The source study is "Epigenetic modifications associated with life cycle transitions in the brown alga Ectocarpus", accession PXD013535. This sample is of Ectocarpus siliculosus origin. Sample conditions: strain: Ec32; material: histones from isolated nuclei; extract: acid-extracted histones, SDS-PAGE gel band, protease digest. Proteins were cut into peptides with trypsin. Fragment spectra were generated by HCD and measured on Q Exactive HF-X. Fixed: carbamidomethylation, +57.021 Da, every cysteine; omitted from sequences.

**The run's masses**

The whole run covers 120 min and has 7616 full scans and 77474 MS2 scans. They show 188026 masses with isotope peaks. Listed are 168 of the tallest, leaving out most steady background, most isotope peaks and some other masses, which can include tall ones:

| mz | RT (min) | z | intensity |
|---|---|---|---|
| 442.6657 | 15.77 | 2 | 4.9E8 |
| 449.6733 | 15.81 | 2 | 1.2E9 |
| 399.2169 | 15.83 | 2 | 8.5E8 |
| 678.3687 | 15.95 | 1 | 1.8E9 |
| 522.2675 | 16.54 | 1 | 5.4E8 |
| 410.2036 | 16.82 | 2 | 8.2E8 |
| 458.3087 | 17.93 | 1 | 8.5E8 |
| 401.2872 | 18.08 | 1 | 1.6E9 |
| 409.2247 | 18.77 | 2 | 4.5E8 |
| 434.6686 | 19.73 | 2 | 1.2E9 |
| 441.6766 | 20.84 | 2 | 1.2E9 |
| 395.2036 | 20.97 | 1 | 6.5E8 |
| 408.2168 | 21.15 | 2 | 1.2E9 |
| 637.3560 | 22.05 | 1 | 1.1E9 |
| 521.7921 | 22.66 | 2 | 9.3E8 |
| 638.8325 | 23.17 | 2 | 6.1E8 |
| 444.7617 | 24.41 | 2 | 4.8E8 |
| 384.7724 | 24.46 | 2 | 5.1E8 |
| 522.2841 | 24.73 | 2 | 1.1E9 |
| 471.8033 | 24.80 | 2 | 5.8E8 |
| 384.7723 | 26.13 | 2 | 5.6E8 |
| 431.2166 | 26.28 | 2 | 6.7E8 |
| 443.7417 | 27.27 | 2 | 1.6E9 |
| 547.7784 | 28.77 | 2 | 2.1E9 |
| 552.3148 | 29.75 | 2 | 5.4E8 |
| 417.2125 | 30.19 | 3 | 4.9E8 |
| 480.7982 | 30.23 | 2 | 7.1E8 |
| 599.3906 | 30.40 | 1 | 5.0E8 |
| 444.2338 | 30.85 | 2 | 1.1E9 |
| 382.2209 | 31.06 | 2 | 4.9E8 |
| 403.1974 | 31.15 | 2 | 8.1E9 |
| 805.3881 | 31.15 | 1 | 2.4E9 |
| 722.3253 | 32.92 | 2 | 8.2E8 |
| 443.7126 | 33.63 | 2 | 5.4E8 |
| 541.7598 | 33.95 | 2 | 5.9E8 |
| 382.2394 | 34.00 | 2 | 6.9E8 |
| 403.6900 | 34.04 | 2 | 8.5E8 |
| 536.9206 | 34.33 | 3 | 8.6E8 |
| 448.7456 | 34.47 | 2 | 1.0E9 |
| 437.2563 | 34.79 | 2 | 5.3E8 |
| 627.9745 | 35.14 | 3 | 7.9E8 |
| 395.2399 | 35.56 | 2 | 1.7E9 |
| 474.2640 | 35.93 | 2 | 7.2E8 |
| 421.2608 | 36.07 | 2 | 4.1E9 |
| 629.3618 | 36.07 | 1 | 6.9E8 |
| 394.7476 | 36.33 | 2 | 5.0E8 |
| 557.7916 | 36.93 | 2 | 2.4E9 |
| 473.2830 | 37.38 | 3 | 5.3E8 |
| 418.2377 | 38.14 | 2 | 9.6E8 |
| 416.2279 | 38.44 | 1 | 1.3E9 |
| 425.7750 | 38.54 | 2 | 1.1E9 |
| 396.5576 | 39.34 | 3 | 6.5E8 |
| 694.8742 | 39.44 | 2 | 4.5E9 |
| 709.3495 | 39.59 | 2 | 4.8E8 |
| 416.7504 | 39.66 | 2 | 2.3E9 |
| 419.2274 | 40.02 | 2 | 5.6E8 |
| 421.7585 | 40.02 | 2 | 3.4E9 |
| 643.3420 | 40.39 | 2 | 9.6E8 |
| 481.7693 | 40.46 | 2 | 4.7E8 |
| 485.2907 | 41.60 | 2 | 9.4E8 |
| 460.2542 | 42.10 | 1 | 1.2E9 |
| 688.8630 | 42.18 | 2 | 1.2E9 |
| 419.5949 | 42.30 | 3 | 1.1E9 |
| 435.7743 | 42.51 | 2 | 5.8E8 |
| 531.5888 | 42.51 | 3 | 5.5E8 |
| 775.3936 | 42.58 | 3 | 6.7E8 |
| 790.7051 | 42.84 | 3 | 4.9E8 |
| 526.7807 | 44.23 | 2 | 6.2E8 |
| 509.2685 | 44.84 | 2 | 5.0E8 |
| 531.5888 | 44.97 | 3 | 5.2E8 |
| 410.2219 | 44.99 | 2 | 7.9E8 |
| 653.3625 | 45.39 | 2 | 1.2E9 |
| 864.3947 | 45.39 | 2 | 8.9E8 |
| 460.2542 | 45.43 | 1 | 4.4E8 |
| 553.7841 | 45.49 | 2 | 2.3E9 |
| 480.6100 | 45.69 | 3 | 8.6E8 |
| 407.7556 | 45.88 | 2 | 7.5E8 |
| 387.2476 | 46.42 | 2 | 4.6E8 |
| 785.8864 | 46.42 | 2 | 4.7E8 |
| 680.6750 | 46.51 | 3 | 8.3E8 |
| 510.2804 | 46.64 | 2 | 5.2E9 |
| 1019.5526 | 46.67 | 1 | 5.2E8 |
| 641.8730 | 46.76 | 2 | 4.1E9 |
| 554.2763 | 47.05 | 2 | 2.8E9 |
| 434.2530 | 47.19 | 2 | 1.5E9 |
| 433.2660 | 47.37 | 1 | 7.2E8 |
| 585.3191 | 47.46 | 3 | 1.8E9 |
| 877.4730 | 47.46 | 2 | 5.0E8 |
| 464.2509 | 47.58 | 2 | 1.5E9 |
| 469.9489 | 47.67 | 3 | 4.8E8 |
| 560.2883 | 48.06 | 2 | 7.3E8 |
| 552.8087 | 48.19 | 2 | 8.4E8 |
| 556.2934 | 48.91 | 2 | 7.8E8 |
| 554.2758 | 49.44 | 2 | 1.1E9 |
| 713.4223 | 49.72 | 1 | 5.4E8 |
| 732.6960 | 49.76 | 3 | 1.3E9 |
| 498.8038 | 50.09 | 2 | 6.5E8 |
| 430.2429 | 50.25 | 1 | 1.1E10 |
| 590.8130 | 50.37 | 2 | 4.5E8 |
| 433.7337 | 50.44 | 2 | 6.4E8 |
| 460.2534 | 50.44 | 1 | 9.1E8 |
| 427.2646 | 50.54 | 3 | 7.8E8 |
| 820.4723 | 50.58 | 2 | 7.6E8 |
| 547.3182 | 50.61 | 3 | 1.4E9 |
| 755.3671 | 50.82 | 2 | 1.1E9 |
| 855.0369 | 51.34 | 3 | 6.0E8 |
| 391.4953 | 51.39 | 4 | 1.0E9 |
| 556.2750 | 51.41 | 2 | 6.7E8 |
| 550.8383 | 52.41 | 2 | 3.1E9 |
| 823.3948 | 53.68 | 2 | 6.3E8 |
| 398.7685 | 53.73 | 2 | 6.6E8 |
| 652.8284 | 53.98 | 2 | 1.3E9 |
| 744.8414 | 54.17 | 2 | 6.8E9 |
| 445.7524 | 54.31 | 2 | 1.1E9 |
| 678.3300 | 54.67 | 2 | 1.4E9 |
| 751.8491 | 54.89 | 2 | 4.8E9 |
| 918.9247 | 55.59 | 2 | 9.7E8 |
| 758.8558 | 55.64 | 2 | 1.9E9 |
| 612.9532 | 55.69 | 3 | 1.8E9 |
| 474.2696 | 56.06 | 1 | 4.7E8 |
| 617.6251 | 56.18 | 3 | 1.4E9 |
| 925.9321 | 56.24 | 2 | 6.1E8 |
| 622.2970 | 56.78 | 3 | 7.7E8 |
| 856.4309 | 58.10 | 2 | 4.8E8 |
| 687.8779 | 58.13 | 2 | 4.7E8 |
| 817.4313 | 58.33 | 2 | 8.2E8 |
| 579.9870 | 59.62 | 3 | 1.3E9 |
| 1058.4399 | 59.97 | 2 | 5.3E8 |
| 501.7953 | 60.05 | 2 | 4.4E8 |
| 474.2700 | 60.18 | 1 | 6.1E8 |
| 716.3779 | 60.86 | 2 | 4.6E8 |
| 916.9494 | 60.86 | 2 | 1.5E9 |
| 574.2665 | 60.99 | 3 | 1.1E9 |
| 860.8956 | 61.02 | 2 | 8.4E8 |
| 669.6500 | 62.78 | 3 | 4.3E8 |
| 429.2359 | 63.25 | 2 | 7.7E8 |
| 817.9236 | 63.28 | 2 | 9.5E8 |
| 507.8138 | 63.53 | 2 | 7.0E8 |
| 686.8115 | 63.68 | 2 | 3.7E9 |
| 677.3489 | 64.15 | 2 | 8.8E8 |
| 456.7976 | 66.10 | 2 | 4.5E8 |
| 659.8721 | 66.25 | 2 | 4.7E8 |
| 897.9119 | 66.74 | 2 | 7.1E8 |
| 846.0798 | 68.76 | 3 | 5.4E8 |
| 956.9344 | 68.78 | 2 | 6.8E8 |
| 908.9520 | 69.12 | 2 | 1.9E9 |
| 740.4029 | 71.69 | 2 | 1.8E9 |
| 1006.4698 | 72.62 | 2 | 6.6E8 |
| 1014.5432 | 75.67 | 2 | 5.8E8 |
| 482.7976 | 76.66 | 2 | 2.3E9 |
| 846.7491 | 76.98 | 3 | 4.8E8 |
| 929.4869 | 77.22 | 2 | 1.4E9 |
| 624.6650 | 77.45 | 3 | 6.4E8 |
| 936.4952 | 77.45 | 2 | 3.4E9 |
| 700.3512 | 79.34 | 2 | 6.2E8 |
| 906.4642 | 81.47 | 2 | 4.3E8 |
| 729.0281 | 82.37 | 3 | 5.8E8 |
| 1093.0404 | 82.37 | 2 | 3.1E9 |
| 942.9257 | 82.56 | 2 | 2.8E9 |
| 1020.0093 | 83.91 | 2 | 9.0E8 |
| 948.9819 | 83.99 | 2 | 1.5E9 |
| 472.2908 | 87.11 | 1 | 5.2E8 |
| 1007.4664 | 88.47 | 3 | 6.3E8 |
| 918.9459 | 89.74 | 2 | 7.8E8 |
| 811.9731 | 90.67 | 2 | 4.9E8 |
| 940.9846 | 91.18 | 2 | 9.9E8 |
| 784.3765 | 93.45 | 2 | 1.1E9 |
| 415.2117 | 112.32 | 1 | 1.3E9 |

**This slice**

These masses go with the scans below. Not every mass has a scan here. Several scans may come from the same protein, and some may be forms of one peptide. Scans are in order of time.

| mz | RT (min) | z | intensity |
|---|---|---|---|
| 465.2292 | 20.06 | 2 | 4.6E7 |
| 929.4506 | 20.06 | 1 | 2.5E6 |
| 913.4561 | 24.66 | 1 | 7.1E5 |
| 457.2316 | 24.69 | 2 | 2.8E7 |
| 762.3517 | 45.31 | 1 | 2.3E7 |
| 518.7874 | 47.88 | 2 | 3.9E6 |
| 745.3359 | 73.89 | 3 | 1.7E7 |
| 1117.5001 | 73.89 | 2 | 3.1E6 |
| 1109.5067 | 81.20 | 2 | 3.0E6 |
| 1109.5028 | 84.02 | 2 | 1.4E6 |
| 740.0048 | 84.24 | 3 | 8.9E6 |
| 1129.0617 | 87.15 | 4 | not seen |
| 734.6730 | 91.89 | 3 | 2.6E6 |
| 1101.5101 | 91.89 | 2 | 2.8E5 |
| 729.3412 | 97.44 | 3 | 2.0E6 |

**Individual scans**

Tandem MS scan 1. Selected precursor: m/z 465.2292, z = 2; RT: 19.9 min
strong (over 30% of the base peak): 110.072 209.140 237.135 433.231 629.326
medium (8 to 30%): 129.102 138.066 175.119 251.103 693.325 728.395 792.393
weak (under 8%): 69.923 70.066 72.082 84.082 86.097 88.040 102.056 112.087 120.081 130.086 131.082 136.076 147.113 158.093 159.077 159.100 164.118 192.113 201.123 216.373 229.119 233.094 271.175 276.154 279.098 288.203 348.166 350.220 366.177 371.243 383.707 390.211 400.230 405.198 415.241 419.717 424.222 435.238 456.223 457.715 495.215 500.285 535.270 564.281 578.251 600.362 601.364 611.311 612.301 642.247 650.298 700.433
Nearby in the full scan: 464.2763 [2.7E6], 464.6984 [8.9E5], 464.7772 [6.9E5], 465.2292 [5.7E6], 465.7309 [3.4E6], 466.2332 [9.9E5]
Interpreted peaks:
y1 175.119
y2 288.203
y3 435.238
y4 564.281
y5 693.325
y6 792.393
b2 237.135
b3 366.177
b4 495.215
y1-NH3 158.093
y2-NH3 271.175
y3-CH4SO 371.243
y4-CH4SO 500.285
y5-CH4SO 629.326
y6-CH4SO 728.395
b3-H2O 348.166
a2 209.140
precursor-CH4SO 2+ 433.231
precursor-H2O 2+ 456.223
internal VE-CO 201.123
internal VE 229.119
immonium V 72.082
immonium L/I 86.097
immonium E 102.056
immonium H 110.072
immonium R-NH3 112.087
Putative peptide: HVEEM[Oxidation]IR
How sure: confident, 99%

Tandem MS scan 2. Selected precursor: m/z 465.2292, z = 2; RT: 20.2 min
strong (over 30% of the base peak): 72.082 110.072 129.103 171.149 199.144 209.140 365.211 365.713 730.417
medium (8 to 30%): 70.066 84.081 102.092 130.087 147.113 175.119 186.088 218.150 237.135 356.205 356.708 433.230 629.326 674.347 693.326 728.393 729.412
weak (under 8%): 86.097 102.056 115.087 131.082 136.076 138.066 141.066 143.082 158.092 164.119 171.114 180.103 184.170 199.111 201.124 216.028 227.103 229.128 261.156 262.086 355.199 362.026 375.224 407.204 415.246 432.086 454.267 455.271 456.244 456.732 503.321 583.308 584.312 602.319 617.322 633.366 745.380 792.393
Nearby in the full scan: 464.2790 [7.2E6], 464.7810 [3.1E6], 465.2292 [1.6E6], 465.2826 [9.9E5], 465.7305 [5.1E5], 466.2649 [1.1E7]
Same precursor as scan 1 and at about the same time. The peaks in common include that scan's b2, y1, y5 and y6.
Interpreted peaks:
y1 175.119
y5 693.326
y6 792.393
b2 237.135
y1-NH3 158.092
y5-CH4SO 629.326
y6-CH4SO 728.393
a2 209.140
precursor-CH4SO 2+ 433.230
immonium V 72.082
immonium L/I 86.097
immonium E 102.056
immonium H 110.072
Putative peptide: HVEEM[Oxidation]IR
How sure: probable, 90%

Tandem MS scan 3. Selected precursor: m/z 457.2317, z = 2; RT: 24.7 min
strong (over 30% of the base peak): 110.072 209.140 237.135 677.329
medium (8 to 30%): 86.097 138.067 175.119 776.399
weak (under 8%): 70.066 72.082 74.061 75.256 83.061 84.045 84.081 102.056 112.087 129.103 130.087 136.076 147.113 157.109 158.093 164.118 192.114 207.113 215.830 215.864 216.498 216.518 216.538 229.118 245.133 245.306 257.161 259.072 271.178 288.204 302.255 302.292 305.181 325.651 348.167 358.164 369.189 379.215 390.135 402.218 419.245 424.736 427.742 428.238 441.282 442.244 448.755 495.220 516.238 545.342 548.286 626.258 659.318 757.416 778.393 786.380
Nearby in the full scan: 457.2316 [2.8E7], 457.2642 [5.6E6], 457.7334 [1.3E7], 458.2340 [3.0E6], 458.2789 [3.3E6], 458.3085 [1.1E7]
Compared with scan 1, the neutral mass is about 16.00 Da lighter. The peaks in common include scan 1's b2, b4, y1 and y2. Moved by the same mass: that scan's y3 to 419.245, y4 to 548.286, y5 to 677.329, y6 to 776.399.
Interpreted peaks:
y1 175.119
y2 288.204
y3 419.245
y4 548.286
y5 677.329
y6 776.399
b2 237.135
b4 495.220
b5 626.258
y1-H2O 157.109
y1-NH3 158.093
y2-NH3 271.178
y3-NH3 402.218
y5-H2O 659.318
b3-H2O 348.167
a2 209.140
internal VE 229.118
internal MI 245.133
internal VEE 358.164
internal EEM 390.135
immonium V 72.082
immonium E-H2O 84.045
immonium L/I 86.097
immonium E 102.056
immonium H 110.072
immonium R-NH3 112.087
Putative peptide: HVEEMIR
How sure: confident, 99%

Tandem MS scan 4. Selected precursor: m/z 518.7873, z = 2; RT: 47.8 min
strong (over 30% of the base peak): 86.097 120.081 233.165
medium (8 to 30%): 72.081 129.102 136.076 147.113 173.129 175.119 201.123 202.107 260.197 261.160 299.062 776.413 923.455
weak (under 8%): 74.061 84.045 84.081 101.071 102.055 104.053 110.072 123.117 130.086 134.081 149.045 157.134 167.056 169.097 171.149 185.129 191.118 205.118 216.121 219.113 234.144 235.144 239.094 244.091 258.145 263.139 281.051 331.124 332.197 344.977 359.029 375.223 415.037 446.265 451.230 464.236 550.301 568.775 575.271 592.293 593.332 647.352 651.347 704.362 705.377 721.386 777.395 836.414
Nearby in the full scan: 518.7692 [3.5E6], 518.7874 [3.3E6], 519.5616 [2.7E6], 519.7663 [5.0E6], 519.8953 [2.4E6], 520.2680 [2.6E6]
Interpreted peaks:
y1 147.113
y2 234.144
y4 464.236
y5 592.293
y6 705.377
y7 776.413
b2 261.160
b3 332.197
y1-H2O 129.102
y1-NH3 130.086
y5-NH3 575.271
a2 233.165
internal AL-CO 157.134
internal AL 185.129
internal FA-CO 191.118
internal FA 219.113
immonium T 74.061
immonium E-H2O 84.045
immonium K-NH3 84.081
immonium L/I 86.097
immonium Q 101.071
immonium E 102.055
immonium F 120.081
Putative peptide: LFALQTESK
How sure: confident, 99%

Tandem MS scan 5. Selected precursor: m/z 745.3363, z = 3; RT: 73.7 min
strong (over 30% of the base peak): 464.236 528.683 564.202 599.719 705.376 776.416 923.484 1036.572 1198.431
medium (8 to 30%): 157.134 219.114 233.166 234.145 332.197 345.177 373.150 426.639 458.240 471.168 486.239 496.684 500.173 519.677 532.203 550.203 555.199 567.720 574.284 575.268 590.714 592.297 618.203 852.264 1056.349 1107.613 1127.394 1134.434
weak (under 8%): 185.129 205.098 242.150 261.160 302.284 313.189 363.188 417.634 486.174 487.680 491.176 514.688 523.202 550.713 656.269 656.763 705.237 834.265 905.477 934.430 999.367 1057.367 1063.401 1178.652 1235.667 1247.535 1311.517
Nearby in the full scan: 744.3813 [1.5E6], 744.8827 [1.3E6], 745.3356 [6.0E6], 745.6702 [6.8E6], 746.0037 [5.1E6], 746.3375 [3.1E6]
Against scan 4, this peptide measures about 1197.43 Da heavier. Recurring here: that scan's y2, y4, y5, y6 and y7.
Interpreted peaks:
y2 234.145
y3 363.188
y4 464.236
y5 592.297
y6 705.376
y7 776.416
y8 923.484
y9 1036.572
y10 1107.613
y11 1178.652
y12 1235.667
b5 618.203
b6 705.237
b7 852.264
b7 2+ 426.639
b8 2+ 500.173
b9 1056.349
b9 2+ 528.683
b10 1127.394
b10 2+ 564.202
b11 1198.431
b11 2+ 599.719
b12 1311.517
b12 2+ 656.269
y3-H2O 345.177
y5-H2O 574.284
y5-NH3 575.268
y8-H2O 905.477
b7-H2O 834.265
b7-H2O 2+ 417.634
b9-H2O 2+ 519.677
b10-CH4SO 1063.401
b10-H2O 2+ 555.199
b11-CH4SO 1134.434
b11-H2O 2+ 590.714
internal AL-CO 157.134
internal AL 185.129
internal FG 205.098
internal FA 219.114
internal LF-CO 233.166
internal LQ 242.150
internal LF 261.160
internal ALQ 313.189
internal ALF 332.197
Putative peptide: DMHAM[Dioxidation]SM[Oxidation]FGAALFALQTESK
How sure: possible, 55%
Alternatives: DM[Dioxidation]HAMSM[Oxidation]FGAALFALQTESK (unlikely, 30%)

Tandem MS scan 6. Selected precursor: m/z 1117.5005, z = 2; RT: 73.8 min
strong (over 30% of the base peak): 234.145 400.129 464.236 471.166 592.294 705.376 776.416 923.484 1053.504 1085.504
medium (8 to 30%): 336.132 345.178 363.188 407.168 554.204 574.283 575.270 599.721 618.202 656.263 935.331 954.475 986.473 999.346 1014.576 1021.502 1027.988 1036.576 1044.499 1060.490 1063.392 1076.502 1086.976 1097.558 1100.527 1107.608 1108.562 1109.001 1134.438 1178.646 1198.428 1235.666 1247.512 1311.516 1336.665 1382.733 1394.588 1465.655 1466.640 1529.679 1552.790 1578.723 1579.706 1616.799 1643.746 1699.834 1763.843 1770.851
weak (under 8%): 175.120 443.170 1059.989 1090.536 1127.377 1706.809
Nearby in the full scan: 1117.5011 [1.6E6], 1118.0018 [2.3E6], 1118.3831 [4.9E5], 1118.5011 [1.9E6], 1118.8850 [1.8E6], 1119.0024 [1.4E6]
Relative to scan 4, the neutral mass is about 1197.43 Da heavier. Recurring here: scan 4's y2, y4, y5, y6 and y7.
Interpreted peaks:
y2 234.145
y3 363.188
y4 464.236
y5 592.294
y6 705.376
y7 776.416
y8 923.484
y9 1036.576
y10 1107.608
y11 1178.646
y12 1235.666
y13 1382.733
y16 1763.843
y18 2+ 986.473
y19 2+ 1059.989
b3 400.129
b4 471.166
b8 999.346
b11 1198.428
b11 2+ 599.721
b12 1311.516
b12 2+ 656.263
y3-H2O 345.178
y5-H2O 574.283
y5-NH3 575.270
y19-CH4SO 2+ 1027.988
b3-CH4SO 336.132
b4-CH4SO 407.168
b11-CH4SO 1134.438
b13-CH4SO 1394.588
a4 443.170
precursor-CH4SO 2+ 1085.504
y19 2+ iso1 1060.490
Putative peptide: DM[Oxidation]HAMSM[Dioxidation]FGAALFALQTESK
How sure: likely, 65%
Alternatives: DM[Oxidation]HAM[Dioxidation]SMFGAALFALQTESK (unlikely, 25%)

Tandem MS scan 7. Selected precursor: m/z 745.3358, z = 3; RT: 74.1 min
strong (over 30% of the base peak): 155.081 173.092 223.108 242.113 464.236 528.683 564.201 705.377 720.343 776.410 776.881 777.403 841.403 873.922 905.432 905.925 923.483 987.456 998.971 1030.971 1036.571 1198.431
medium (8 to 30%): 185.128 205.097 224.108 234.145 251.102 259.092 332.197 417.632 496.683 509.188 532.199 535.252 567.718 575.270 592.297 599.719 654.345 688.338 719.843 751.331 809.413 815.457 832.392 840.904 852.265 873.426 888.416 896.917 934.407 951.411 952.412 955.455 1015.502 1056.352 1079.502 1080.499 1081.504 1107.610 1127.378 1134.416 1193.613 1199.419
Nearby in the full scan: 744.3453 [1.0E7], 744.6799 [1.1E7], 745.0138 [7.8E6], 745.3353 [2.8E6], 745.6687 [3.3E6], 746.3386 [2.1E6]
Interpreted peaks:
y2 234.145
y4 464.236
y5 592.297
y6 705.377
y7 776.410
y8 923.483
y9 1036.571
y10 1107.610
b7 852.265
b9 1056.352
b9 2+ 528.683
b10 1127.378
b10 2+ 564.201
b11 1198.431
b11 2+ 599.719
y3-H2O 2+ 173.092
y4-NH3 2+ 224.108
y5-NH3 575.270
y6-NH3 688.338
b7-H2O 2+ 417.632
internal ALF 332.197
Putative peptide: DMHAM[Dioxidation]SM[Oxidation]FGAALFALQTESK
How sure: possible, 45%
Alternatives: DM[Dioxidation]HAM[Oxidation]SMFGAALFALQTESK (unlikely, 25%); DM[Dioxidation]HAMSM[Oxidation]FGAALFALQTESK (unlikely, 15%)

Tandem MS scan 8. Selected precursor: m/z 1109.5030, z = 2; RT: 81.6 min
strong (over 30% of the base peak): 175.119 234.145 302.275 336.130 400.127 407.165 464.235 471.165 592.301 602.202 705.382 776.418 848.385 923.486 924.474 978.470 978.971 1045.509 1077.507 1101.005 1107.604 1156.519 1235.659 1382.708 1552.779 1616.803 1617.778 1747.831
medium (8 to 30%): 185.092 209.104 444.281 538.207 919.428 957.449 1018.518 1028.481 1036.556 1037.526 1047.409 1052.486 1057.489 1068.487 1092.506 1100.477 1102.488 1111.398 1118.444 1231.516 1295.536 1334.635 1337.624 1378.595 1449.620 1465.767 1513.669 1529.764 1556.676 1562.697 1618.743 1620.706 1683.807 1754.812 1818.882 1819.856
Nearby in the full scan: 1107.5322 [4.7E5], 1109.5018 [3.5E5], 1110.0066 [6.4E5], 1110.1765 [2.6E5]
Against scan 4, this peptide measures about 1181.43 Da heavier. The peaks in common include scan 4's y2, y4, y5, y6 and y7.
Interpreted peaks:
y2 234.145
y4 464.235
y5 592.301
y6 705.382
y7 776.418
y8 923.486
y9 1036.556
y10 1107.604
y12 1235.659
y13 1382.708
y14 1529.764
y15 1616.803
y16 1747.831
y17 1818.882
y18 2+ 978.470
b3 400.127
b4 471.165
b5 602.202
b10 1111.398
b12 1295.536
y14-CH4SO 1465.767
b3-CH4SO 336.130
b4-CH4SO 407.165
b5-CH4SO 538.207
b10-CH4SO 1047.409
b11-CH4SO 1118.444
b12-CH4SO 1231.516
b13-CH4SO 1378.595
b14-CH4SO 1449.620
precursor-CH4SO 2+ 1077.507
precursor-H2O 2+ 1100.477
precursor-NH3 2+ 1101.005
internal HA 209.104
y18 2+ iso1 978.971
Putative peptide: DM[Oxidation]HAMSM[Oxidation]FGAALFALQTESK
How sure: confident, 99%

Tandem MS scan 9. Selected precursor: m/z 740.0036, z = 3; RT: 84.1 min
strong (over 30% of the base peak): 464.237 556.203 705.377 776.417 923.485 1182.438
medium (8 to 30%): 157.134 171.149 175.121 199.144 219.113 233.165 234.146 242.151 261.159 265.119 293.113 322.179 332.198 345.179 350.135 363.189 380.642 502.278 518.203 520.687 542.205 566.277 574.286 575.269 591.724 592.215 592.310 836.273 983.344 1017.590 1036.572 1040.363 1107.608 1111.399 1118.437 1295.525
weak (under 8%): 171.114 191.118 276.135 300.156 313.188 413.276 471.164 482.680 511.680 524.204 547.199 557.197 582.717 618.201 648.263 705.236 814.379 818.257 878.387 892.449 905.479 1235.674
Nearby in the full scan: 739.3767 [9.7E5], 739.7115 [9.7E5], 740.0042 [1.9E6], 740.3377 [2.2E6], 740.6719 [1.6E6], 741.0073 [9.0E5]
Same neutral mass as scan 8, at another charge, but 2 min later. A modification may sit on another residue here, which would move the fragments between the two sites. Recurring here: scan 8's y2, y4, y6, y7, y8, y9, y10 and y12.
Interpreted peaks:
y2 234.146
y3 363.189
y4 464.237
y6 705.377
y7 776.417
y8 923.485
y9 1036.572
y10 1107.608
y12 1235.674
b4 471.164
b5 618.201
b6 705.236
b7 836.273
b8 983.344
b9 1040.363
b9 2+ 520.687
b10 1111.399
b10 2+ 556.203
b11 1182.438
b11 2+ 591.724
b12 1295.525
b12 2+ 648.263
y3-H2O 345.179
y5-H2O 574.286
y5-NH3 575.269
y8-H2O 905.479
b7-H2O 818.257
b9-H2O 2+ 511.680
b10-H2O 2+ 547.199
b11-CH4SO 1118.437
b11-H2O 2+ 582.717
internal FA-CO 191.118
internal FA 219.113
internal LF-CO 233.165
internal LQ 242.151
internal LF 261.159
internal FGA 276.135
internal ALQ 313.188
internal ALF 332.198
Putative peptide: DM[Oxidation]HAM[Oxidation]SMFGAALFALQTESK
How sure: confident, 99%

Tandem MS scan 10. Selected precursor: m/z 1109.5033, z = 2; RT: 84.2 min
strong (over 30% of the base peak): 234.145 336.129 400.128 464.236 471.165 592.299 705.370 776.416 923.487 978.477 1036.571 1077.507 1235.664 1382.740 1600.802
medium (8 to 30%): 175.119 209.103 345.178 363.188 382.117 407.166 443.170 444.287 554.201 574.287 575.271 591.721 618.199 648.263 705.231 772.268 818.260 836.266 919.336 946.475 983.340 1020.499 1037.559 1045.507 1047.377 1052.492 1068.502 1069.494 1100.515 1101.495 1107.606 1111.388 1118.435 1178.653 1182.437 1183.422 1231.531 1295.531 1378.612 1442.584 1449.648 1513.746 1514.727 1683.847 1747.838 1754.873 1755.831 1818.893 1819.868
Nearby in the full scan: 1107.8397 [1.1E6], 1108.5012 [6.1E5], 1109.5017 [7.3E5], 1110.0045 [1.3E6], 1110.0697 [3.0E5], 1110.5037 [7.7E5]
Same precursor as scan 8, but 3 min later. A modification may sit on another residue here, which would move the fragments between the two sites. Shared peaks include scan 8's y7, y8, y9, y10, y12, y16, y17 and y18 2+.
Interpreted peaks:
y2 234.145
y3 363.188
y4 464.236
y5 592.299
y6 705.370
y7 776.416
y8 923.487
y9 1036.571
y10 1107.606
y11 1178.653
y12 1235.664
y13 1382.740
y14 1513.746
y15 1600.802
y16 1747.838
y17 1818.893
y18 2+ 978.477
b3 400.128
b4 471.165
b5 618.199
b6 705.231
b7 836.266
b8 983.340
b10 1111.388
b11 1182.437
b11 2+ 591.721
b12 1295.531
b12 2+ 648.263
b13 1442.584
y3-H2O 345.178
y5-H2O 574.287
y5-NH3 575.271
y16-CH4SO 1683.847
y17-CH4SO 1754.873
y18-CH4SO 2+ 946.475
b3-CH4SO 336.129
b3-H2O 382.117
b4-CH4SO 407.166
b5-CH4SO 554.201
b7-H2O 818.260
b11-CH4SO 1118.435
b12-CH4SO 1231.531
a4 443.170
precursor-CH4SO 2+ 1077.507
precursor-H2O 2+ 1100.515
internal HA 209.103
Putative peptide: DM[Oxidation]HAM[Oxidation]SMFGAALFALQTESK
How sure: confident, 99%

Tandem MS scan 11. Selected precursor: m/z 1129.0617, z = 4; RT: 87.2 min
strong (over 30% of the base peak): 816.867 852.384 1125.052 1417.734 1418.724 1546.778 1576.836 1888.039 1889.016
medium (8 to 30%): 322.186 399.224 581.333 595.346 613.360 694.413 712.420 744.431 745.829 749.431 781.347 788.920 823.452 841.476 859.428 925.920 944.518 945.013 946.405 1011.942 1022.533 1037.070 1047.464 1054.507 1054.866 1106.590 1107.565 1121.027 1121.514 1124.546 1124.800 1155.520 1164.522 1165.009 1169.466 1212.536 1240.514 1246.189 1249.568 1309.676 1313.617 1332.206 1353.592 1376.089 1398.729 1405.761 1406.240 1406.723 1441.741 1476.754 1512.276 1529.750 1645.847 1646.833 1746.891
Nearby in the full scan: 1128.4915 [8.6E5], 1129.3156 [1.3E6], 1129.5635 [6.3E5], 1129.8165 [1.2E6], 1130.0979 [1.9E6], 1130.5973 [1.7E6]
Interpreted peaks: none
Putative peptide: none found
Some peaks fit a peptide that may have been co-isolated: VLGELTVEPDVTFNGVVDQVK [z=2] - b4 399.224, b6 613.360, b7 712.420, y10 1106.590, y13 1417.734, y14 1546.778, y15 1645.847, y16 1746.891

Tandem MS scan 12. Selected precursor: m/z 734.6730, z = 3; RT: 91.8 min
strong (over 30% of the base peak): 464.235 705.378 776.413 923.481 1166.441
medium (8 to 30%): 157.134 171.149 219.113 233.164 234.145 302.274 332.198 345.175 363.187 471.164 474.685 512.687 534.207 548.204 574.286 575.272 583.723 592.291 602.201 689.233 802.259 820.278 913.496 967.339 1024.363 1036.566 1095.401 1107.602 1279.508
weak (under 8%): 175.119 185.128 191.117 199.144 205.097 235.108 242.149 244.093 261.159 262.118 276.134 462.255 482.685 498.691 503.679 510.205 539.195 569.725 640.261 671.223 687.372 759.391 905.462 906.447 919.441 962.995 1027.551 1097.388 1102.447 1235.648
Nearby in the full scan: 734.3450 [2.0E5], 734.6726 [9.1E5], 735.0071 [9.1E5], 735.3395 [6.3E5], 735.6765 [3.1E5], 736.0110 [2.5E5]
Relative to scan 9, the neutral mass is about 15.99 Da lighter. Recurring here: that scan's y3, y4, y6, y7, y8, y9, y10 and y12. Shifted by that mass: that scan's b5 to 602.201, b6 to 689.233, b7 to 820.278, b8 to 967.339, b9 to 1024.363.
Interpreted peaks:
y2 234.145
y3 363.187
y4 464.235
y5 592.291
y6 705.378
y7 776.413
y8 923.481
y9 1036.566
y10 1107.602
y12 1235.648
b4 471.164
b5 602.201
b6 689.233
b7 820.278
b8 967.339
b9 1024.363
b9 2+ 512.687
b10 1095.401
b10 2+ 548.204
b11 1166.441
b11 2+ 583.723
b12 1279.508
b12 2+ 640.261
y3-H2O 345.175
y5-H2O 574.286
y5-NH3 575.272
y6-H2O 687.372
y7-NH3 759.391
y8-H2O 905.462
y8-NH3 906.447
b6-H2O 671.223
b7-H2O 802.259
b9-H2O 2+ 503.679
b10-H2O 2+ 539.195
b11-CH4SO 1102.447
internal AL-CO 157.134
internal AL 185.128
internal FA-CO 191.117
internal FG 205.097
internal FA 219.113
internal LF-CO 233.164
internal LQ 242.149
internal LF 261.159
internal FGA 276.134
internal ALF 332.198
Putative peptide: DM[Oxidation]HAMSMFGAALFALQTESK
How sure: probable, 95%

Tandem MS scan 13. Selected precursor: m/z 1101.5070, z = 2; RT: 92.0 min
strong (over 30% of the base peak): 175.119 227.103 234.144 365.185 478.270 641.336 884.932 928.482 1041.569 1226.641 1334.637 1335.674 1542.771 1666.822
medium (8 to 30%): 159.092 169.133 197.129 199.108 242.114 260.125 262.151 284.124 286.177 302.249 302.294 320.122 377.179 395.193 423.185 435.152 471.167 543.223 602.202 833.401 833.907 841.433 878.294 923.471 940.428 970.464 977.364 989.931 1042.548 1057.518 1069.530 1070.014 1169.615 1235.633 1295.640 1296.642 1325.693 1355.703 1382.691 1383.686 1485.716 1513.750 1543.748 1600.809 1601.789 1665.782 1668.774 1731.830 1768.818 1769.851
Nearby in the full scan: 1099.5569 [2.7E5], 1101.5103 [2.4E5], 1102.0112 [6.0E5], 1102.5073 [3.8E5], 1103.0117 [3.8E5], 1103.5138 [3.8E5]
Same neutral mass as scan 12, at another charge and at about the same time. The peaks in common include scan 12's b4, b5, y2, y8 and y12.
Interpreted peaks:
y2 234.144
y8 923.471
y12 1235.633
y14 1513.750
y15 1600.809
y16 1731.830
y18 2+ 970.464
b4 471.167
b5 602.202
Putative peptide: DM[Oxidation]HAMSMFGAALFALQTESK
How sure: probable, 90%

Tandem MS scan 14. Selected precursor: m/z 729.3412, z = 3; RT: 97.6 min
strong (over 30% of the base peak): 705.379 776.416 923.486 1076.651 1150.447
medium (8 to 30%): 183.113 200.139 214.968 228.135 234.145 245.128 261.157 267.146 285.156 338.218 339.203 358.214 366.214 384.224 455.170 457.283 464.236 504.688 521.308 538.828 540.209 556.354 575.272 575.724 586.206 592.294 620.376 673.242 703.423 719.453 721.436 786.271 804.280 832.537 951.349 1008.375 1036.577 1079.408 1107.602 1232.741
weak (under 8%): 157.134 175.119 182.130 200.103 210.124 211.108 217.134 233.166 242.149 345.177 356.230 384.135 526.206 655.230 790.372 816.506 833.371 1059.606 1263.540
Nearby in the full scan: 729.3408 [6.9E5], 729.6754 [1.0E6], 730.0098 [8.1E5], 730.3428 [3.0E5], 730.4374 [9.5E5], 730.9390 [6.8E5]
Relative to scan 12, the neutral mass is about 16.00 Da lighter. The peaks in common include that scan's y2, y4, y5, y6, y7, y8, y9 and y10. Shifted by that mass: scan 12's b4 to 455.170, b5 to 586.206, b6 to 673.242, b7 to 804.280, b8 to 951.349.
Interpreted peaks:
y2 234.145
y4 464.236
y5 592.294
y6 705.379
y7 776.416
y8 923.486
y9 1036.577
y10 1107.602
b3 384.135
b4 455.170
b5 586.206
b6 673.242
b7 804.280
b8 951.349
b9 1008.375
b9 2+ 504.688
b10 1079.408
b10 2+ 540.209
b11 1150.447
b11 2+ 575.724
b12 1263.540
y3-H2O 345.177
y5-NH3 575.272
b6-H2O 655.230
b7-H2O 786.271
internal GAA 200.103
internal LF-CO 233.166
internal LQ 242.149
internal LF 261.157
Putative peptide: DMHAMSMFGAALFALQTESK
How sure: confident, 99%

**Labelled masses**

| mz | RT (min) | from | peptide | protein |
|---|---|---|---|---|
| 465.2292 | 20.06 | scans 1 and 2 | HVEEM[Oxidation]IR | Citrate synthase (D8LKC6) |
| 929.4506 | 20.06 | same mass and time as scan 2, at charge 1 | HVEEM[Oxidation]IR | Citrate synthase (D8LKC6) |
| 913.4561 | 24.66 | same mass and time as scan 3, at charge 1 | HVEEMIR | Citrate synthase (D8LKC6) |
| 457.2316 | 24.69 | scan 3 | HVEEMIR | Citrate synthase (D8LKC6) |
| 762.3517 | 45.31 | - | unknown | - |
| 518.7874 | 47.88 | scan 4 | LFALQTESK | Citrate synthase (D8LKC6) |
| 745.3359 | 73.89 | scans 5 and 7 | DMHAM[Dioxidation]SM[Oxidation]FGAALFALQTESK (site uncertain) | Citrate synthase (D8LKC6) |
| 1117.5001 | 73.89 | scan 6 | DM[Oxidation]HAMSM[Dioxidation]FGAALFALQTESK (site uncertain) | Citrate synthase (D8LKC6) |
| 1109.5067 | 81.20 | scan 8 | DM[Oxidation]HAMSM[Oxidation]FGAALFALQTESK | Citrate synthase (D8LKC6) |
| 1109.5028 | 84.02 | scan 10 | DM[Oxidation]HAM[Oxidation]SMFGAALFALQTESK | Citrate synthase (D8LKC6) |
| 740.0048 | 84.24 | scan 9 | DM[Oxidation]HAM[Oxidation]SMFGAALFALQTESK | Citrate synthase (D8LKC6) |
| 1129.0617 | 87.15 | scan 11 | unknown | - |
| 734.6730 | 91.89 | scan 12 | DM[Oxidation]HAMSMFGAALFALQTESK | Citrate synthase (D8LKC6) |
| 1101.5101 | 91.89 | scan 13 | DM[Oxidation]HAMSMFGAALFALQTESK | Citrate synthase (D8LKC6) |
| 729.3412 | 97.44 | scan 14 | DMHAMSMFGAALFALQTESK | Citrate synthase (D8LKC6) |

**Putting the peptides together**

- Scans 1, 2, 3, 4, 5, 6, 7, 8, 9, 10, 12, 13 and 14: 3 peptides of Citrate synthase (Esi_0292_0040, D8LKC6). These scans cover residues 146-152 and 157-176 of its 194 residues.